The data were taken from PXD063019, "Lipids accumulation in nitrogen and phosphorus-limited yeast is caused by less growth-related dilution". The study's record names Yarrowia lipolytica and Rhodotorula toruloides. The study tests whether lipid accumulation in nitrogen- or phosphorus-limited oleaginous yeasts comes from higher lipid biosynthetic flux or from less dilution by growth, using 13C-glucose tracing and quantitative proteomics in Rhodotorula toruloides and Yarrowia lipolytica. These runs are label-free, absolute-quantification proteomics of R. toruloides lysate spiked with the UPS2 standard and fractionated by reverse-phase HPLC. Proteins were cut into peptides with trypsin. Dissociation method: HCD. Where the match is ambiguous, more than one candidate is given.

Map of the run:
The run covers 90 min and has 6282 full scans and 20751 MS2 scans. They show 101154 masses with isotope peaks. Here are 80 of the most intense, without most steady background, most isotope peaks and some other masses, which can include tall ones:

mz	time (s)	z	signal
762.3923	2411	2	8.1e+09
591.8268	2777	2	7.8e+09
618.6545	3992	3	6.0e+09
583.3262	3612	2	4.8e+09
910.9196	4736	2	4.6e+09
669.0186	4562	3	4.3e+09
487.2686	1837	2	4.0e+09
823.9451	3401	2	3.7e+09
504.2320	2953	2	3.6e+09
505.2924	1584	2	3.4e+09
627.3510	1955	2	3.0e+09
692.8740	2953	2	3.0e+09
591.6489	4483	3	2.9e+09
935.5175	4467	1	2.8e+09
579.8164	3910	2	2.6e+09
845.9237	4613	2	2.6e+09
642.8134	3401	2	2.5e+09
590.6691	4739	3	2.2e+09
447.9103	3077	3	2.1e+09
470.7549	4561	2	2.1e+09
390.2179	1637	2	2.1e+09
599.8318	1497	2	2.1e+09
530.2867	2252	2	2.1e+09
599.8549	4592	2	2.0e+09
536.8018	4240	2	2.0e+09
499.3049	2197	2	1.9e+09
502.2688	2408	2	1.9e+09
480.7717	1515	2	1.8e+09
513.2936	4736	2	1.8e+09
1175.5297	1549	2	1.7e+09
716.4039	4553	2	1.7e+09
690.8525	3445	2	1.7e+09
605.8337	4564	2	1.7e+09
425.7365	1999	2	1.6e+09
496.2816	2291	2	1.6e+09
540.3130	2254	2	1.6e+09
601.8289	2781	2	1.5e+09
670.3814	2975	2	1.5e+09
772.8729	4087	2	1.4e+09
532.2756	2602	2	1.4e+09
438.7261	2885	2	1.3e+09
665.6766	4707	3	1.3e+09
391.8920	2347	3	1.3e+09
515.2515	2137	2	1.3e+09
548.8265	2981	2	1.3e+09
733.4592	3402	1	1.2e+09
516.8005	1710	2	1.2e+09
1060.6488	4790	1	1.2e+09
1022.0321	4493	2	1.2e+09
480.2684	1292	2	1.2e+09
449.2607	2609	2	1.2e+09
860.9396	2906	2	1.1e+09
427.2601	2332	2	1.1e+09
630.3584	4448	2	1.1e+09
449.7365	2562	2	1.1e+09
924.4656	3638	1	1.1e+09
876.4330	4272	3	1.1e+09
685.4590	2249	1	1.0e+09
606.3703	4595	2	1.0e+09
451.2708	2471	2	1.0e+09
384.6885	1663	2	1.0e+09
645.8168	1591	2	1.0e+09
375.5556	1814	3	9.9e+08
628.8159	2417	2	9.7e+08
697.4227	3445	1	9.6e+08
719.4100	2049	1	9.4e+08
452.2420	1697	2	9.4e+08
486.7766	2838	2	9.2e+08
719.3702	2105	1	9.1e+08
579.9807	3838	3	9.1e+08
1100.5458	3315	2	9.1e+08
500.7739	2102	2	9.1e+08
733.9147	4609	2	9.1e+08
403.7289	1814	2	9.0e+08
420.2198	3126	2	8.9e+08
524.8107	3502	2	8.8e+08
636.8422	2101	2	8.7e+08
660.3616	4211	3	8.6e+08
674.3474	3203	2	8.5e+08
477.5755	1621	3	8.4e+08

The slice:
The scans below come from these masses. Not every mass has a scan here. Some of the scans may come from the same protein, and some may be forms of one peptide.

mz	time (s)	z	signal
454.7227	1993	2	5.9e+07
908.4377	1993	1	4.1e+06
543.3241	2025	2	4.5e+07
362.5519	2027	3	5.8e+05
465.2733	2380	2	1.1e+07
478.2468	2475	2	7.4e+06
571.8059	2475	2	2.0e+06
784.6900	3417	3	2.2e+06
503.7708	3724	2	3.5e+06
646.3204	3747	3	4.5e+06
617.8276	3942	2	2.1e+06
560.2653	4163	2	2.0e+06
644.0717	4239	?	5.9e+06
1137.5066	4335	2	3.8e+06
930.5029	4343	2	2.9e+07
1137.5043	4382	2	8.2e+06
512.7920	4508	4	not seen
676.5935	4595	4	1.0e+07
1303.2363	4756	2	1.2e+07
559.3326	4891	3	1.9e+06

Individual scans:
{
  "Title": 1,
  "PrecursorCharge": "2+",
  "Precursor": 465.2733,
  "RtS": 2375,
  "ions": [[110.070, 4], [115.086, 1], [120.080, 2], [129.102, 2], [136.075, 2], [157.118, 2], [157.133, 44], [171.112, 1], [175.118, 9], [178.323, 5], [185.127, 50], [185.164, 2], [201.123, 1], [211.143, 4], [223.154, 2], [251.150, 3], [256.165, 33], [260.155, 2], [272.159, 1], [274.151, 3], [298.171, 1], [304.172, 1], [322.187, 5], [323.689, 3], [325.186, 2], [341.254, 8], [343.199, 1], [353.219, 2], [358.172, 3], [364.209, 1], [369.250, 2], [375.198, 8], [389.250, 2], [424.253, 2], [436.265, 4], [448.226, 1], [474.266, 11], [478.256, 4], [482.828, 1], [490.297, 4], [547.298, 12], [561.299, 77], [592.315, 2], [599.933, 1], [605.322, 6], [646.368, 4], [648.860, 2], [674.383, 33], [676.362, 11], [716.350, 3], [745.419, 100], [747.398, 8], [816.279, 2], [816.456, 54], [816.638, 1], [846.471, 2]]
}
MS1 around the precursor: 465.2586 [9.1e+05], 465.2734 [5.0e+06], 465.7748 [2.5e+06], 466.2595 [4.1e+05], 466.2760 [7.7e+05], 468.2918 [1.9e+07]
Peaks accounted for: 745.419 is y7, 561.299 is y5, 816.456 is y8, 185.127 is b2, 157.133 is a2, 256.165 is b3, 674.383 is y6, 474.266 is y4, 175.118 is y1, 341.254 is a4, 375.198 is y3, 358.172 is y3-17, 369.250 is b4, 272.159 is internal AIS, 364.209 is y7-18(2+), 171.112 is internal VA, 343.199 is internal AAIS, 201.123 is internal IS
Call: IAAISVAER - 99%
Source protein: BY PROTMAP: gi|342319447|gb|EGU11395.1| DEAH box polypeptide 36 [Rhodotorula glutinis ATCC 204091] (FGENESH: predicted gene_13.27, A0A0K3CT09)
Probable co-eluting peptide: HIAPQVAADTITR [z=3] - 251.150 is b2, 322.187 is b3, 389.250 is y3, 490.297 is y4, 547.298 is b5, 605.322 is y5, 646.368 is b6, 676.362 is y6, 747.398 is y7, 846.471 is y8

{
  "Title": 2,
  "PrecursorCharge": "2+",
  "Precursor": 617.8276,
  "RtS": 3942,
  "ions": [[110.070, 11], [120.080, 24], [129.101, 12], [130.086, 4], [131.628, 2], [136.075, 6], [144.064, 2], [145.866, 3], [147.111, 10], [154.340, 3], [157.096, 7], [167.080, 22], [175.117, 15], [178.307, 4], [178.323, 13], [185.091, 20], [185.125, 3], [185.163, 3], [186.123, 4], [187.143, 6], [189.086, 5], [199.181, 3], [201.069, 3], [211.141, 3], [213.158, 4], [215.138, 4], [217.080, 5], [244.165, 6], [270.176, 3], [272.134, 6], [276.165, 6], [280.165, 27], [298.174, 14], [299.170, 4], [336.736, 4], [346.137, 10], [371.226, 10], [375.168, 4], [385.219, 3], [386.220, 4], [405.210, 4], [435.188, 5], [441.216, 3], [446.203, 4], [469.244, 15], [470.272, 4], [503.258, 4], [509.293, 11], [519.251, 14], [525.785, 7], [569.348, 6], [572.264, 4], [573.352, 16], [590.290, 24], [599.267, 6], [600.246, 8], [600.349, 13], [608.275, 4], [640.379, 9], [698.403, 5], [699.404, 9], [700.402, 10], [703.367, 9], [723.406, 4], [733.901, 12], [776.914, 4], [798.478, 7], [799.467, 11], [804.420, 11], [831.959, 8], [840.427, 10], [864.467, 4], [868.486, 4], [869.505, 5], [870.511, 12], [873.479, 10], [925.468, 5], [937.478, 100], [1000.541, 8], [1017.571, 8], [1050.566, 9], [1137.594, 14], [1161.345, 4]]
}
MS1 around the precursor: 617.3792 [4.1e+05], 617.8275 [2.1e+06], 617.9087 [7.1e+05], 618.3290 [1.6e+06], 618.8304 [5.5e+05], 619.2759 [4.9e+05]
Peaks accounted for: 937.478 is y8, 280.165 is b3-18, 167.080 is b2-18, 185.091 is b2, 469.244 is y8(2+), 1137.594 is y10, 298.174 is b3, 129.101 is y1-18, 147.111 is y1, 840.427 is y7, 1050.566 is y9, 525.785 is y9(2+), 157.096 is a2, 136.075 is immonium Y, 925.468 is b9, 130.086 is y1-17, 441.216 is y3
Call: PSLPSLAQMYK - 99%
Source protein: Proteophosphoglycan ppg4 (FGENESH: predicted gene_11.99, A0A0K3CM17)

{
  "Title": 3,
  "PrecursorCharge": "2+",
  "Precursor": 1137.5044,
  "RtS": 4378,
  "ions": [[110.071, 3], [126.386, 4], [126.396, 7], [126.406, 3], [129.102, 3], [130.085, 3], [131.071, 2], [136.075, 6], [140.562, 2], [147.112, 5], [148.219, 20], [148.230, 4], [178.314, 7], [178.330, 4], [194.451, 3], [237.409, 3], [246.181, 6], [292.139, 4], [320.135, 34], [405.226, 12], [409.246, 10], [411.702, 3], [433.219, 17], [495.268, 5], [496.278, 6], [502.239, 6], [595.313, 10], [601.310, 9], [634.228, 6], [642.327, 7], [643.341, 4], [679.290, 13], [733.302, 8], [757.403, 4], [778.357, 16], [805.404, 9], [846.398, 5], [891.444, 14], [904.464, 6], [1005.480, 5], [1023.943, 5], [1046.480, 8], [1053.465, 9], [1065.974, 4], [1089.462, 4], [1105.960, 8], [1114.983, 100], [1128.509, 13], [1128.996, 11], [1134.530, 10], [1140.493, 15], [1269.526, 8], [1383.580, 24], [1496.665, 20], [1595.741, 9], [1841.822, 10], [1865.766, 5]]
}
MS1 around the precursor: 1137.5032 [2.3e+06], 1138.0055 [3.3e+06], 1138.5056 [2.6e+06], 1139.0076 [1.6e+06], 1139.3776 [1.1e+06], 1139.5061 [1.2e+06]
Peaks accounted for: 320.135 is b3-18, 1383.580 is y11, 1496.665 is y12, 433.219 is b4-18, 778.357 is b6, 1140.493 is y9, 891.444 is b7, 1128.509 is precursor-18(2+), 679.290 is b5, 1128.996 is precursor-17(2+), 595.313 is y5, 1134.530 is b9, 409.246 is y3, 1595.741 is y13, 1053.465 is y8, 1269.526 is y10, 136.075 is immonium Y, 246.181 is y2, 1005.480 is b8, 1865.766 is b15, 147.112 is y1, 110.071 is immonium H, 129.102 is y1-18, 130.085 is y1-17
Call: Q(deam)AHLC(nem)VLNESC(nem)TEGEYVK - 99%
Source protein: 40S ribosomal protein S12 (Rt10032_c07g3032, A0A511KGH5)

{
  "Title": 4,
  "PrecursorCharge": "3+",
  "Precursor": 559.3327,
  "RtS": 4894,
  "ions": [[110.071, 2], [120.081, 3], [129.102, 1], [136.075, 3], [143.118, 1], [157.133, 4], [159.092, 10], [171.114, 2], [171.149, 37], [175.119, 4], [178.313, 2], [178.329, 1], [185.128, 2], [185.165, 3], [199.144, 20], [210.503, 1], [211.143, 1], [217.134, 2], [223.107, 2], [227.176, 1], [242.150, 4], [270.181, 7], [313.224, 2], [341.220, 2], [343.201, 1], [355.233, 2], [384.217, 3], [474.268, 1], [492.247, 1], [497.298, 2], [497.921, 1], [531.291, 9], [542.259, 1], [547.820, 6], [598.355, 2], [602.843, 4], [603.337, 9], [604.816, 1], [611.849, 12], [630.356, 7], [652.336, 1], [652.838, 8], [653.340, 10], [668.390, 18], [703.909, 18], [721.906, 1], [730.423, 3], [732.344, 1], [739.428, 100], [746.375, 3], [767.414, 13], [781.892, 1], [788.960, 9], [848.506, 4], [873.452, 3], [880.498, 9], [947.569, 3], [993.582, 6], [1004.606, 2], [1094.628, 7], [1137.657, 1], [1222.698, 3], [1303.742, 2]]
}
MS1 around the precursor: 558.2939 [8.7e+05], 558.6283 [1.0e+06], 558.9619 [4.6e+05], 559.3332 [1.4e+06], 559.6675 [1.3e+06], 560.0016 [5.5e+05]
Peaks accounted for: 739.428 is y14(2+), 171.149 is a2, 199.144 is b2, 703.909 is y13(2+), 668.390 is y12(2+), 767.414 is y7, 611.849 is y11(2+), 880.498 is y8, 788.960 is y15(2+), 603.337 is y11-17(2+), 531.291 is y5, 1094.628 is y10, 270.181 is b3, 630.356 is y6, 547.820 is y10(2+), 993.582 is y9, 175.119 is y1, 602.843 is y11-18(2+), 157.133 is internal AL-28, 242.150 is internal LQ, 1222.698 is y11, 730.423 is y14-18(2+), 497.298 is y9(2+), 341.220 is b4, 110.071 is immonium H, 313.224 is a4, 171.114 is internal VA, 355.233 is internal VAAL, 185.128 is internal AL, 474.268 is y4, 143.118 is internal VA-28, 227.176 is internal LL
Call: VVAALQTLLHVGAIDR - 99%
Source protein: BY PROTMAP: gi|342319447|gb|EGU11395.1| DEAH box polypeptide 36 [Rhodotorula glutinis ATCC 204091] (FGENESH: predicted gene_13.27, A0A0K3CT09)

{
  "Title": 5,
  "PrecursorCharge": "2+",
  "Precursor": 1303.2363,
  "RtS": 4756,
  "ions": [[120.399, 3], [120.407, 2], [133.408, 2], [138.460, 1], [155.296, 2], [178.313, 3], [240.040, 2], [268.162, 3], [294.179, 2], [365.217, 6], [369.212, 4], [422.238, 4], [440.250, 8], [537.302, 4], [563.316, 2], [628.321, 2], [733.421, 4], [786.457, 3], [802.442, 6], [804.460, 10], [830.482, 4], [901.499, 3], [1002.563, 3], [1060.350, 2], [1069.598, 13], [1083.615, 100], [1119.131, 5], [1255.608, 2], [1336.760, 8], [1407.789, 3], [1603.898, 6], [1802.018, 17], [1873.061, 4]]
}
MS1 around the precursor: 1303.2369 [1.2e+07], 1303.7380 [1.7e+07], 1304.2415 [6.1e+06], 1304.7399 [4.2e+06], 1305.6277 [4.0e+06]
Peaks accounted for: 1083.615 is y23(2+), 1802.018 is y19, 1069.598 is y11, 804.460 is b9, 440.250 is b5, 1336.760 is y14, 1603.898 is y17, 802.442 is y8, 365.217 is internal APPV, 1119.131 is y24(2+), 1873.061 is y20, 733.421 is b8, 537.302 is b6, 422.238 is b5-18, 369.212 is b4, 786.457 is b9-18, 901.499 is b10, 1407.789 is y15, 1002.563 is b11, 294.179 is internal PPV, 563.316 is internal PPVAPT
Call: TPVAAPPVAPTPVAPAVPAVPIATSSAR - 90%
Source protein: BY PROTMAP: gi|342319447|gb|EGU11395.1| DEAH box polypeptide 36 [Rhodotorula glutinis ATCC 204091] (FGENESH: predicted gene_13.27, A0A0K3CT09)

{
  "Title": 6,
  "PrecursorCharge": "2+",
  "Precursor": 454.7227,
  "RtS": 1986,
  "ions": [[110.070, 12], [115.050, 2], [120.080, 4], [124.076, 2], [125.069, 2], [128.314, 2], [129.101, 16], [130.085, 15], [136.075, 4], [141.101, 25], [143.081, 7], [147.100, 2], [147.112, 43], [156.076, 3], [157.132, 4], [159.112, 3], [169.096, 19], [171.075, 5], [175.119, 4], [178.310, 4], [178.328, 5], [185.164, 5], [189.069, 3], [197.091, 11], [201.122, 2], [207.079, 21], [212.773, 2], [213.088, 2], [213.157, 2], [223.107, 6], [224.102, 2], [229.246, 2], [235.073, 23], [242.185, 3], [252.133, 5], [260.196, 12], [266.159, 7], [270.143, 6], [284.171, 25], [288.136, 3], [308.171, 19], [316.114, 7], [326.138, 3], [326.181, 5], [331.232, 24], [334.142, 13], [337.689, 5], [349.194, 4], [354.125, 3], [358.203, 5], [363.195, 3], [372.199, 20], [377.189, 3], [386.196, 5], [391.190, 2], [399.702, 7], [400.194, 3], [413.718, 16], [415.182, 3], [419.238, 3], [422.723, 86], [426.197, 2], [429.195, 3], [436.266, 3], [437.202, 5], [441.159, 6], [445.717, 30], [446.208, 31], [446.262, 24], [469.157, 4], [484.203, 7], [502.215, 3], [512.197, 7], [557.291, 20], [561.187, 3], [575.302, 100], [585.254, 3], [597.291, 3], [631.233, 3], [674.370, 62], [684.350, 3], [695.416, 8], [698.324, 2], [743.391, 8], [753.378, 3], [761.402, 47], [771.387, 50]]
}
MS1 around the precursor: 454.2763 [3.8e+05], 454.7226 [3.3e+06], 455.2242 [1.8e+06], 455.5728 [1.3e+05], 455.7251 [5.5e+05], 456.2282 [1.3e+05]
Peaks accounted for: 575.302 is y5, 422.723 is precursor-64(2+), 674.370 is y6, 761.402 is y7, 147.112 is y1, 446.208 is precursor-17(2+), 445.717 is precursor-18(2+), 446.262 is y4, 331.232 is y3, 235.073 is b2, 207.079 is a2, 372.199 is y7-18(2+), 557.291 is y5-18, 129.101 is y1-18, 130.085 is y1-17, 334.142 is b3, 260.196 is y2, 743.391 is y7-18, 316.114 is internal EDA, 270.143 is b3-64, 337.689 is y6(2+), 171.075 is b2-64, 429.195 is internal EDAL, 242.185 is y2-18, 415.182 is internal VEDA, 585.254 is b6-64, 631.233 is b6-18
Call: M(ox)SVEDALK - 99%
Source protein: 40S ribosomal protein S12 (Rt10032_c07g3032, A0A511KGH5)

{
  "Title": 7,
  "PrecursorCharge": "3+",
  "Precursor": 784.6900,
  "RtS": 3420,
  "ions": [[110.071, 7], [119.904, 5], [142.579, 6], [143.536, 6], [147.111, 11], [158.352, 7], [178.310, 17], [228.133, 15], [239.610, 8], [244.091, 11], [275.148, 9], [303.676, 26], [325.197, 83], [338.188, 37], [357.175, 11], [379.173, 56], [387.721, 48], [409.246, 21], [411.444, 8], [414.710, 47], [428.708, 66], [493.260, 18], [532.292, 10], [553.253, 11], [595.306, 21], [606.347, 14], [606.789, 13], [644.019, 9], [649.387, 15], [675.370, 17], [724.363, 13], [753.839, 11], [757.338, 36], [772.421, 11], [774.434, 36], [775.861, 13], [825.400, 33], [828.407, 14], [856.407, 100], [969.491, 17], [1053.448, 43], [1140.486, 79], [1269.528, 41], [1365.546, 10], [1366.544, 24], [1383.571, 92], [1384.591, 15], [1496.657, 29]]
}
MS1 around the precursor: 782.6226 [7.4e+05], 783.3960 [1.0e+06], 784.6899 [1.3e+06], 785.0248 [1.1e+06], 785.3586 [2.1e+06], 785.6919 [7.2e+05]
Relative to scan 3, this peptide measures about 78.05 Da heavier. Recurring here: scan 3's y1, y3, y5, y8, y9, y10, y11 and y12. Moved by the same mass: scan 3's b5 to 757.338 (b6 here), b6 to 856.407 (b7 here), b7 to 969.491 (b8 here).
Peaks accounted for: 856.407 is b7, 1383.571 is y11, 1140.486 is y9, 428.708 is b7(2+), 379.173 is b6(2+), 1053.448 is y8, 1269.528 is y10, 338.188 is b3-18, 757.338 is b6, 825.400 is y7, 1496.657 is y12, 303.676 is b5(2+), 1366.544 is y11-17, 595.306 is y5, 409.246 is y3, 493.260 is b4, 969.491 is b8, 228.133 is internal LN, 606.347 is b5, 828.407 is a7, 606.789 is b10(2+), 357.175 is internal LNE, 244.091 is internal NE, 147.111 is y1, 1365.546 is y11-18, 110.071 is immonium H
Call: RQAHLC(triox)VLNESC(nem)TEGEYVK - 90%
Source protein: 40S ribosomal protein S12 (Rt10032_c07g3032, A0A511KGH5)

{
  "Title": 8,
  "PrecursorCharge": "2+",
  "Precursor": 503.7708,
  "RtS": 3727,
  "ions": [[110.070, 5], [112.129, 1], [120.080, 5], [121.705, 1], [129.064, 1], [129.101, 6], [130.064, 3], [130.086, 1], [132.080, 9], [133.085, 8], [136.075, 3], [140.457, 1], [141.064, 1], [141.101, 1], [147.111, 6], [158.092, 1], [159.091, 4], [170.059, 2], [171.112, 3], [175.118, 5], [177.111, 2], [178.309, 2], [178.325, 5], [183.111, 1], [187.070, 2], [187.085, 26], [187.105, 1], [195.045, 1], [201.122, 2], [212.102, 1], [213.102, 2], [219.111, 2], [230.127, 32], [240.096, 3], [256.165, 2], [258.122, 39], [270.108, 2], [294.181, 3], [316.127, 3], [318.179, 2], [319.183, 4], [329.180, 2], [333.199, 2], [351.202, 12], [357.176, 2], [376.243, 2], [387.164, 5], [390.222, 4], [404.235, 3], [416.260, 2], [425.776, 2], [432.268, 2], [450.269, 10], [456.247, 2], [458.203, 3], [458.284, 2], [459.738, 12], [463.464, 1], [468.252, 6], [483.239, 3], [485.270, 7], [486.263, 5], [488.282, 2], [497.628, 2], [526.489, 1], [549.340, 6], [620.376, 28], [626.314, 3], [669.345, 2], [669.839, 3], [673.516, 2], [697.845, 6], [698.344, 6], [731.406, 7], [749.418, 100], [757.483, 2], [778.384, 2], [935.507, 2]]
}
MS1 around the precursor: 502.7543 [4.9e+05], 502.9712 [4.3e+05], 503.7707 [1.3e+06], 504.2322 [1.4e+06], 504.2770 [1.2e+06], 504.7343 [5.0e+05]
Peaks accounted for: 749.418 is y7, 258.122 is b2, 230.127 is a2, 620.376 is y6, 459.738 is y8-17(2+), 351.202 is y3, 450.269 is y4, 731.406 is y7-18, 549.340 is y5, 468.252 is y8(2+), 147.111 is y1, 129.101 is y1-18, 120.080 is immonium F, 387.164 is b3, 159.091 is immonium W, 294.181 is y2, 458.203 is b4, 171.112 is internal AV, 316.127 is internal WE, 935.507 is y8, 256.165 is internal VVG, 130.086 is y1-17
Call: AWEAVVGFK - 99%
Source protein: Inactive metallocarboxypeptidase ECM14 (AAT19DRAFT_13197, A0A2T0ADT9)

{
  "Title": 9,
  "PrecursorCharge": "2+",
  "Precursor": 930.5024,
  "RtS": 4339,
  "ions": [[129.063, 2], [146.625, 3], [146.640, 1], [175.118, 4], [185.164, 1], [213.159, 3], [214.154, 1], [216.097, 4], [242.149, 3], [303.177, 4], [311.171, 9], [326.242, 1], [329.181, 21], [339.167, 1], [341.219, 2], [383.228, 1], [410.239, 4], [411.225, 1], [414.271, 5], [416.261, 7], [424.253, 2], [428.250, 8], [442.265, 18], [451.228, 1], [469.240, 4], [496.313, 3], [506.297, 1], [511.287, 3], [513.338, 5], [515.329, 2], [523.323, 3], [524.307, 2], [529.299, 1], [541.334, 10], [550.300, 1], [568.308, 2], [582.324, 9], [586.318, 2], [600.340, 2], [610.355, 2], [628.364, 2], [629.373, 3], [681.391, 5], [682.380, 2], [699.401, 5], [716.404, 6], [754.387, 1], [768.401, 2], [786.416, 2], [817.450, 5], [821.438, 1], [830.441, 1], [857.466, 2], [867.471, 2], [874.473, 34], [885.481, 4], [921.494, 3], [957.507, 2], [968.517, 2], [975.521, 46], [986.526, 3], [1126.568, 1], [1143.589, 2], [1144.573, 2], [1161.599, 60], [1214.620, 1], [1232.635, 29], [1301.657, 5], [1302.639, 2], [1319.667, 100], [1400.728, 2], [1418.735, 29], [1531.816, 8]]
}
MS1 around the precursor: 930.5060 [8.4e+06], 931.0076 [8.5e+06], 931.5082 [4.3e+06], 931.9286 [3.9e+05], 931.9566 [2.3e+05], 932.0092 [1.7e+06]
Peaks accounted for: 1319.667 is y12, 1161.599 is y10, 975.521 is y9, 874.473 is y8, 1418.735 is y13, 1232.635 is y11, 329.181 is b3, 442.265 is b4, 541.334 is b5, 311.171 is b3-18, 428.250 is internal SQLV, 1531.816 is y14, 416.261 is y3, 716.404 is y6, 414.271 is a4, 817.450 is y7, 681.391 is b7-18, 1301.657 is y12-18, 513.338 is a5, 699.401 is b7, 175.118 is y1, 885.481 is b8, 303.177 is y2, 216.097 is internal SQ, 986.526 is b9, 921.494 is precursor-18(2+), 629.373 is y5, 523.323 is b5-18, 213.159 is internal LV, 242.149 is internal QL, 628.364 is b6, 1143.589 is y10-18, 524.307 is b5-17, 867.471 is b8-18, 968.517 is b9-18, 610.355 is b6-18, 515.329 is y4, 1400.728 is y13-18, 957.507 is y9-18, 424.253 is b4-18, 341.219 is internal QLV, 682.380 is b7-17, 1302.639 is y12-17, 1144.573 is y10-17, 821.438 is y15-18(2+), 214.154 is internal QL-28, 185.164 is internal LV-28, 830.441 is y15(2+)
Call: LSQLVSAWTGTSNVLQR - 99%
Source protein: BY PROTMAP: gi|342319447|gb|EGU11395.1| DEAH box polypeptide 36 [Rhodotorula glutinis ATCC 204091] (FGENESH: predicted gene_13.27, A0A0K3CT09)

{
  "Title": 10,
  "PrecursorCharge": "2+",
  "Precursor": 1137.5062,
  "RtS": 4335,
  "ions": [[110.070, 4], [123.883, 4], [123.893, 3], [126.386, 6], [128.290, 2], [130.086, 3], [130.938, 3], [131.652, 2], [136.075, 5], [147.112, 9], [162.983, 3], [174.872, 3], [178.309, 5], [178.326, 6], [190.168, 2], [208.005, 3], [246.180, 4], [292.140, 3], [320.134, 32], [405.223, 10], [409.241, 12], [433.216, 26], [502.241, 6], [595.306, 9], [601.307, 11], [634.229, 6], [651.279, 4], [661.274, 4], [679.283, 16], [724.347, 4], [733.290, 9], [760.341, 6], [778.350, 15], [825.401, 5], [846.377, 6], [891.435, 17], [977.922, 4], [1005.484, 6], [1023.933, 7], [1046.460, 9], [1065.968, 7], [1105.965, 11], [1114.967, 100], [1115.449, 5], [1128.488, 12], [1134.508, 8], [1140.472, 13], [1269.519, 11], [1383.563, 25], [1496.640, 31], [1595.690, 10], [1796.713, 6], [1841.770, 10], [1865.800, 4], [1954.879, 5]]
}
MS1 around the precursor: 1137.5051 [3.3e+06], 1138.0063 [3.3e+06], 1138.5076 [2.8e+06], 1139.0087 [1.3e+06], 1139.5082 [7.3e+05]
Same precursor as scan 3. The peaks in common include scan 3's y1, y2, y3, y5, y9, y10, y11 and y12.
Peaks accounted for: 320.134 is b3-18, 1496.640 is y12, 433.216 is b4-18, 1383.563 is y11, 891.435 is b7, 679.283 is b5, 778.350 is b6, 1140.472 is y9, 409.241 is y3, 1128.488 is precursor-18(2+), 1269.519 is y10, 595.306 is y5, 147.112 is y1, 1134.508 is b9, 1005.484 is b8, 760.341 is b6-18, 136.075 is immonium Y, 825.401 is y7, 246.180 is y2, 724.347 is y6, 661.274 is b5-18, 110.070 is immonium H, 130.086 is y1-17
Call: Q(deam)AHLC(nem)VLNESC(nem)TEGEYVK - 99%
Source protein: 40S ribosomal protein S12 (Rt10032_c07g3032, A0A511KGH5)

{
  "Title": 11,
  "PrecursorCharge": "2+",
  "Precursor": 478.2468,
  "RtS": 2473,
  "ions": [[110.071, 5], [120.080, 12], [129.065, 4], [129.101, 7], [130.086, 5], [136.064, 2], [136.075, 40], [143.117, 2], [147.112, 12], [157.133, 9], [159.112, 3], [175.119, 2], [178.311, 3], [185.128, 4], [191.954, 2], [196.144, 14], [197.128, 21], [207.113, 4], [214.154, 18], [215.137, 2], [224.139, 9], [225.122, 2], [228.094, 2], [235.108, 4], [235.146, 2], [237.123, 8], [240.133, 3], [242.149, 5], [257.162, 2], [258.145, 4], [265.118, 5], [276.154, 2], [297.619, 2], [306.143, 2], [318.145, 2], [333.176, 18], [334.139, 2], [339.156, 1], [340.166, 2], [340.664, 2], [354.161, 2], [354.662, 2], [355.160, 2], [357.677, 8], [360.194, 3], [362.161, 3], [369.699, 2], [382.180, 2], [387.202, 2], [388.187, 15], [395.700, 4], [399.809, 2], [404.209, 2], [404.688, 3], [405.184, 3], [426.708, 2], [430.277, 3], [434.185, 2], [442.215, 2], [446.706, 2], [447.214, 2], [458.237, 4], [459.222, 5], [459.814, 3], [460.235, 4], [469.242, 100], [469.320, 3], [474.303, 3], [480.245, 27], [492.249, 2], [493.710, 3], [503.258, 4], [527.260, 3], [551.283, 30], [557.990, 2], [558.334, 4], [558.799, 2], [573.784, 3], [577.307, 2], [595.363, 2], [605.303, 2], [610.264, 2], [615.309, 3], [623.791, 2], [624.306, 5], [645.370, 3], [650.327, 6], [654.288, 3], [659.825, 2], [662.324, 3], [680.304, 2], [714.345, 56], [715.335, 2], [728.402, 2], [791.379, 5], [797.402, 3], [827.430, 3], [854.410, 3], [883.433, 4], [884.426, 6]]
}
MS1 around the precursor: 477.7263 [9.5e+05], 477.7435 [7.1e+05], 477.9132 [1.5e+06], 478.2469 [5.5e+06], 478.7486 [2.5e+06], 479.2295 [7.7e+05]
Peaks accounted for: 469.242 is precursor-18(2+), 714.345 is y6, 136.075 is immonium Y, 551.283 is y5, 480.245 is y4, 214.154 is a2, 333.176 is y3, 388.187 is b3-17, 147.112 is y1, 120.080 is immonium F, 224.139 is b2-18, 357.677 is y6(2+), 129.101 is y1-18, 791.379 is b7-18, 242.149 is b2, 130.086 is y1-17, 459.222 is b4-17, 207.113 is internal YA-28, 235.108 is internal YA, 258.145 is y2-18, 458.237 is b4-18, 827.430 is y7, 662.324 is b6-18, 605.303 is b5-18, 387.202 is b3-18, 225.122 is b2-17, 334.139 is internal FGE, 276.154 is y2
Call: QIYAFGEK - 99%
Source protein: BY PROTMAP: gi|342319447|gb|EGU11395.1| DEAH box polypeptide 36 [Rhodotorula glutinis ATCC 204091] (FGENESH: predicted gene_13.27, A0A0K3CT09)

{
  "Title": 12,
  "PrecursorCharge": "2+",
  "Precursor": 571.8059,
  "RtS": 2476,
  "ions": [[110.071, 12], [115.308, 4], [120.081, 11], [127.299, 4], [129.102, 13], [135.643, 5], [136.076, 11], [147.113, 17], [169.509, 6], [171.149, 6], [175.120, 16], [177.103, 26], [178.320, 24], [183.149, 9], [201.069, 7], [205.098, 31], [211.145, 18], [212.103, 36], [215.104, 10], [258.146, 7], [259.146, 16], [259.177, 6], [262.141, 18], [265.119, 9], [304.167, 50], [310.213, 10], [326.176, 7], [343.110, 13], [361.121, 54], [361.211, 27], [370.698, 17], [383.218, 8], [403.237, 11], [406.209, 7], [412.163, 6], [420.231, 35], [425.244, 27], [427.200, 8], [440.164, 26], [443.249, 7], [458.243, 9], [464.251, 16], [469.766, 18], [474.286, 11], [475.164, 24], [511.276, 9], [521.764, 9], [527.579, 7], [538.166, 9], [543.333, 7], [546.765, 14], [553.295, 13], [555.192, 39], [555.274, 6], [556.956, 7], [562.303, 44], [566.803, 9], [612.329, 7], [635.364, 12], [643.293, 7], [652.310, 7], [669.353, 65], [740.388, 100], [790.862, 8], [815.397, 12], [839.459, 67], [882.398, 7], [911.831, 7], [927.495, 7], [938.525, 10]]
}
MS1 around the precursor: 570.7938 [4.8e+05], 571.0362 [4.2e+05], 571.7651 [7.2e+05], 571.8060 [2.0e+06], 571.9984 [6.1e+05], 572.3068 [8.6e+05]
Peaks accounted for: 740.388 is y7, 839.459 is y8, 669.353 is y6, 304.167 is b3, 420.231 is y8(2+), 205.098 is b2, 177.103 is a2, 469.766 is y9(2+), 370.698 is y7(2+), 175.120 is y1, 110.071 is immonium H, 120.081 is immonium F, 403.237 is b4, 938.525 is y9, 511.276 is y4, 383.218 is y3, 326.176 is y6-18(2+), 612.329 is y5, 652.310 is y6-17
Call: GFVVAGTQHAR - 99%
Source protein: Inactive metallocarboxypeptidase ECM14 (AAT19DRAFT_13197, A0A2T0ADT9)

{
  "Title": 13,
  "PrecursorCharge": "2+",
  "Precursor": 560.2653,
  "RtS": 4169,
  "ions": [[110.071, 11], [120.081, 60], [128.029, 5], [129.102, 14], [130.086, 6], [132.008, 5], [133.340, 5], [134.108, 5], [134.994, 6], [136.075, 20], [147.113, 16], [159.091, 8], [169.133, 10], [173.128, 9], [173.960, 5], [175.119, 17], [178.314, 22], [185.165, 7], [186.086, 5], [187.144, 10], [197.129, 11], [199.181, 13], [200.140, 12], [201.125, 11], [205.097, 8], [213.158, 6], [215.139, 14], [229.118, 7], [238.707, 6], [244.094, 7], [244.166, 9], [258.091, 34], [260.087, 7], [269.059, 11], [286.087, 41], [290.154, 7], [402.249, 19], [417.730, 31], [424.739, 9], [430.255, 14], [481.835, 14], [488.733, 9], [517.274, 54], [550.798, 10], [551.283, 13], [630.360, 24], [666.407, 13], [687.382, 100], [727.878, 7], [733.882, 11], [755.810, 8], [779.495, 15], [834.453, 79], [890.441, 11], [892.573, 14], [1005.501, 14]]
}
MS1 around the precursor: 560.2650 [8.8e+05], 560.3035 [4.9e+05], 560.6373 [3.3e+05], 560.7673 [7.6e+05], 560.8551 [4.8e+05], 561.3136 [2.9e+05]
Peaks accounted for: 687.382 is y6, 834.453 is y7, 120.081 is immonium F, 517.274 is y4, 286.087 is b2, 258.091 is a2, 417.730 is y7(2+), 630.360 is y5, 402.249 is y3, 175.119 is y1, 201.125 is internal ID-28, 205.097 is internal FG, 229.118 is internal ID
Call: GC(nem)FGIDLNR - 99%
Source protein: Inactive metallocarboxypeptidase ECM14 (AAT19DRAFT_13197, A0A2T0ADT9)

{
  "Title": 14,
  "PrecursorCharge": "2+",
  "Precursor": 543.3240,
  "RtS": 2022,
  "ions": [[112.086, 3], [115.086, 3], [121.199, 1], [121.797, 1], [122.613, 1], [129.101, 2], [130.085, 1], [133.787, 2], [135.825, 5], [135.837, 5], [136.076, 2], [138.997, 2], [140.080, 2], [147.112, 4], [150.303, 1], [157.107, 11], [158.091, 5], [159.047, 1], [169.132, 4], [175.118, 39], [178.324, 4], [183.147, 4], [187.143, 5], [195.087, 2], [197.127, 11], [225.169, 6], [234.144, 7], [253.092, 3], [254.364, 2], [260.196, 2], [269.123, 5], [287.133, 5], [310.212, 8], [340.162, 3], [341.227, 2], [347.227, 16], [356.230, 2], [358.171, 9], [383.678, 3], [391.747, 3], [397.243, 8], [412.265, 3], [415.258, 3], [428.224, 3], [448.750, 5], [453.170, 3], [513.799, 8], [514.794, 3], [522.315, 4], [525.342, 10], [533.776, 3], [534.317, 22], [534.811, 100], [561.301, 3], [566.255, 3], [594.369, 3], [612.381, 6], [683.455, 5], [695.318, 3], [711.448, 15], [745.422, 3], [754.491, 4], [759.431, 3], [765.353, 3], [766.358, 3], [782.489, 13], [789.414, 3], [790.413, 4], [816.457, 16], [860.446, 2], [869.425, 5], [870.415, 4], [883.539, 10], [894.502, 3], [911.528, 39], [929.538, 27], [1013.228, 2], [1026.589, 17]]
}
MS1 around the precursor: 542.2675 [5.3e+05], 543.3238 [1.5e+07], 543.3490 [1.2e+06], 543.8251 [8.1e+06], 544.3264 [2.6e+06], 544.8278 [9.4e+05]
Relative to scan 1, the neutral mass is about 156.10 Da heavier. Recurring here: that scan's y1, y5, y7 and y8. Moved by the same mass: scan 1's b2 to 341.227 (b3 here), b3 to 412.265 (b4 here), b4 to 525.342 (b5 here).
Peaks accounted for: 534.811 is precursor-17(2+), 175.118 is y1, 911.528 is b9, 929.538 is y9, 534.317 is precursor-18(2+), 816.457 is y8, 347.227 is b7-18(2+), 711.448 is b7, 782.489 is b8, 157.107 is y1-18, 525.342 is b5, 883.539 is a9, 358.171 is y3-17, 612.381 is b6, 287.133 is y2-17, 158.091 is y1-17, 683.455 is a7, 754.491 is a8, 745.422 is y7, 412.265 is b4, 561.301 is y5, 594.369 is b6-18, 112.086 is immonium R-17, 391.747 is b8(2+), 894.502 is b9-17, 356.230 is b7(2+), 341.227 is b3
Call: RIAAISVAER - 99%
Source protein: BY PROTMAP: gi|342319447|gb|EGU11395.1| DEAH box polypeptide 36 [Rhodotorula glutinis ATCC 204091] (FGENESH: predicted gene_13.27, A0A0K3CT09)

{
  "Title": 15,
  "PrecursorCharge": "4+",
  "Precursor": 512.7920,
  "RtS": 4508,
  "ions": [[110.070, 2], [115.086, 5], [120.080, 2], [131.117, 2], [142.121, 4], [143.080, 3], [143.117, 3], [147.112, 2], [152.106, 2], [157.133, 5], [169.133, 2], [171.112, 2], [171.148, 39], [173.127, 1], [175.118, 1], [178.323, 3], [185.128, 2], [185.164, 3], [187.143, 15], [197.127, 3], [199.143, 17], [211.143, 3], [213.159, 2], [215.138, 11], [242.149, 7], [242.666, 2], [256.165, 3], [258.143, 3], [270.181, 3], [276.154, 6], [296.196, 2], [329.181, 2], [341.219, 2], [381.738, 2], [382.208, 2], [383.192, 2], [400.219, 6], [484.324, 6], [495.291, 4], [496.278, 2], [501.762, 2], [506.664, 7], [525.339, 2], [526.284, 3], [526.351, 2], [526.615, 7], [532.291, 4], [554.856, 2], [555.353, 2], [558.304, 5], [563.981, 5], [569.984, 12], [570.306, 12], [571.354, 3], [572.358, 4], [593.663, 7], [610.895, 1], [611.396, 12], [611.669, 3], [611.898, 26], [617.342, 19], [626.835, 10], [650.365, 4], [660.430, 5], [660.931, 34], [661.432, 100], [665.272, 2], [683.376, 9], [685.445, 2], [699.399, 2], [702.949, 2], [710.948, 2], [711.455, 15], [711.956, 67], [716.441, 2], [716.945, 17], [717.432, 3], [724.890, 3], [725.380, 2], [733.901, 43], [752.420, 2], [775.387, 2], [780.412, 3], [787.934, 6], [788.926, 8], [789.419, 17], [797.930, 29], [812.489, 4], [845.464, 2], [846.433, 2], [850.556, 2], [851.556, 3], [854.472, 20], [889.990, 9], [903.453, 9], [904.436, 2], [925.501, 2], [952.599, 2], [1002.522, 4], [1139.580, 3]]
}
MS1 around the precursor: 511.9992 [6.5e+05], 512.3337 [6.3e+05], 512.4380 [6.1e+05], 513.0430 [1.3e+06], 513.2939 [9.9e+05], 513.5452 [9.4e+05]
Compared with scan 4, this peptide measures about 372.16 Da heavier. The peaks in common include scan 4's b2, b3 and b4. Moved by the same mass, divided by the ion's charge: scan 4's y4 to 846.433 (y7 here), y5 to 903.453 (y8 here), y6 to 1002.522 (y9 here), y7 to 1139.580 (y10 here), y9(2+) to 683.376 (y12(2+) here).
Peaks accounted for: 733.901 is y13(2+), 171.148 is a2, 797.930 is y14(2+), 854.472 is y15(2+), 617.342 is y17(3+), 789.419 is y14-17(2+), 199.143 is b2, 569.984 is y15(3+), 626.835 is y11(2+), 683.376 is y12(2+), 903.453 is y8, 889.990 is y16(2+), 788.926 is y14-18(2+), 242.149 is internal VAA, 593.663 is y16(3+), 276.154 is y2, 1002.522 is y9, 532.291 is y14(3+), 650.365 is y18(3+), 258.143 is y2-18, 270.181 is b3, 724.890 is y13-18(2+), 1139.580 is y10, 256.165 is internal AAL, 925.501 is y17(2+), 110.070 is immonium H, 845.464 is y15-18(2+), 775.387 is y6, 501.762 is y9(2+), 147.112 is y1, 341.219 is b4, 846.433 is y7
Call: VVAALQTLLHVGAIDRDEK - 99%
Source protein: BY PROTMAP: gi|342319447|gb|EGU11395.1| DEAH box polypeptide 36 [Rhodotorula glutinis ATCC 204091] (FGENESH: predicted gene_13.27, A0A0K3CT09)

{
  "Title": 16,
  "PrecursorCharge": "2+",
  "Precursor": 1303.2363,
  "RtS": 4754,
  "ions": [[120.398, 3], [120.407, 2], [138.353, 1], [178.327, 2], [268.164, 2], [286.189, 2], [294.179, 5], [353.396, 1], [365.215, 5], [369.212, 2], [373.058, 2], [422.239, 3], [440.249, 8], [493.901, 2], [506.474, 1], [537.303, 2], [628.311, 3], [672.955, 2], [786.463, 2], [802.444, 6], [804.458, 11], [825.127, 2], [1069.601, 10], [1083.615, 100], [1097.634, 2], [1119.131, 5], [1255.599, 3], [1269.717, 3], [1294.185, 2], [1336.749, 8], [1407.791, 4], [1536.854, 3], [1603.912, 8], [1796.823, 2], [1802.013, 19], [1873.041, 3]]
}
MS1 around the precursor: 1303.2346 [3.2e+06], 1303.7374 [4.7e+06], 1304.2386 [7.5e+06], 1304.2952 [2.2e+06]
Same precursor as scan 5 and at about the same time. The peaks in common include scan 5's y11, y14, y15, y17, y19, y20, y23(2+) and y24(2+).
Peaks accounted for: 1083.615 is y23(2+), 1802.013 is y19, 804.458 is b9, 1069.601 is y11, 440.249 is b5, 1336.749 is y14, 1603.912 is y17, 802.444 is y8, 1119.131 is y24(2+), 365.215 is internal APPV, 294.179 is internal PPV, 1407.791 is y15, 1873.041 is y20, 422.239 is b5-18, 1269.717 is b14, 369.212 is b4, 537.303 is b6, 268.164 is internal PVA
Call: TPVAAPPVAPTPVAPAVPAVPIATSSAR - 90%
Source protein: BY PROTMAP: gi|342319447|gb|EGU11395.1| DEAH box polypeptide 36 [Rhodotorula glutinis ATCC 204091] (FGENESH: predicted gene_13.27, A0A0K3CT09)

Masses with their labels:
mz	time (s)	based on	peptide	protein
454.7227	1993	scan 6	M(ox)SVEDALK	40S ribosomal protein S12 (A0A511KGH5)
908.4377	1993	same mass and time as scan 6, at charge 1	M(ox)SVEDALK	40S ribosomal protein S12 (A0A511KGH5)
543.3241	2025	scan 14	RIAAISVAER	BY PROTMAP: gi|342319447|gb|EGU11395.1| DEAH box polypeptide 36 [Rhodotorula glutinis ATCC 204091] (A0A0K3CT09)
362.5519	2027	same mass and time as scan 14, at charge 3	RIAAISVAER	BY PROTMAP: gi|342319447|gb|EGU11395.1| DEAH box polypeptide 36 [Rhodotorula glutinis ATCC 204091] (A0A0K3CT09)
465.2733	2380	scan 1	IAAISVAER	BY PROTMAP: gi|342319447|gb|EGU11395.1| DEAH box polypeptide 36 [Rhodotorula glutinis ATCC 204091] (A0A0K3CT09)
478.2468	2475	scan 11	QIYAFGEK	BY PROTMAP: gi|342319447|gb|EGU11395.1| DEAH box polypeptide 36 [Rhodotorula glutinis ATCC 204091] (A0A0K3CT09)
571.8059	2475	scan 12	GFVVAGTQHAR	Inactive metallocarboxypeptidase ECM14 (A0A2T0ADT9)
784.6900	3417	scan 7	RQAHLC(triox)VLNESC(nem)TEGEYVK	40S ribosomal protein S12 (A0A511KGH5)
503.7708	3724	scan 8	AWEAVVGFK	Inactive metallocarboxypeptidase ECM14 (A0A2T0ADT9)
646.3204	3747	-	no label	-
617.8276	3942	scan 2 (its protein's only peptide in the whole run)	PSLPSLAQMYK	Proteophosphoglycan ppg4 (A0A0K3CM17) (rests on one peptide)
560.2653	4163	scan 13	GC(nem)FGIDLNR	Inactive metallocarboxypeptidase ECM14 (A0A2T0ADT9)
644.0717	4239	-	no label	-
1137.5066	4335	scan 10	Q(deam)AHLC(nem)VLNESC(nem)TEGEYVK	40S ribosomal protein S12 (A0A511KGH5)
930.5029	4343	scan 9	LSQLVSAWTGTSNVLQR	BY PROTMAP: gi|342319447|gb|EGU11395.1| DEAH box polypeptide 36 [Rhodotorula glutinis ATCC 204091] (A0A0K3CT09)
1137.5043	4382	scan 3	Q(deam)AHLC(nem)VLNESC(nem)TEGEYVK	40S ribosomal protein S12 (A0A511KGH5)
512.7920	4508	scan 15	VVAALQTLLHVGAIDRDEK	BY PROTMAP: gi|342319447|gb|EGU11395.1| DEAH box polypeptide 36 [Rhodotorula glutinis ATCC 204091] (A0A0K3CT09)
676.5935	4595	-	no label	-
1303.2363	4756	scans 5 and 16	TPVAAPPVAPTPVAPAVPAVPIATSSAR	BY PROTMAP: gi|342319447|gb|EGU11395.1| DEAH box polypeptide 36 [Rhodotorula glutinis ATCC 204091] (A0A0K3CT09)
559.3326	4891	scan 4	VVAALQTLLHVGAIDR	BY PROTMAP: gi|342319447|gb|EGU11395.1| DEAH box polypeptide 36 [Rhodotorula glutinis ATCC 204091] (A0A0K3CT09)

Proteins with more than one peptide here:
- Scans 1, 4, 5, 9, 11, 14, 15 and 16: 7 peptides of BY PROTMAP: gi|342319447|gb|EGU11395.1| DEAH box polypeptide 36 [Rhodotorula glutinis ATCC 204091] (FGENESH: predicted gene_13.27, A0A0K3CT09). These scans cover residues 568-577, 895-911, 981-999, 1217-1224 and 1881-1908 of its 2277 residues.
- Scans 3, 6, 7 and 10: 3 peptides of 40S ribosomal protein S12 (Rt10032_c07g3032, A0A511KGH5). These scans cover residues 29-36 and 62-80 of its 194 residues.
- Scans 8, 12 and 13: 3 peptides of Inactive metallocarboxypeptidase ECM14 (AAT19DRAFT_13197, A0A2T0ADT9). These scans cover residues 86-94, 259-269 and 339-347 of its 516 residues.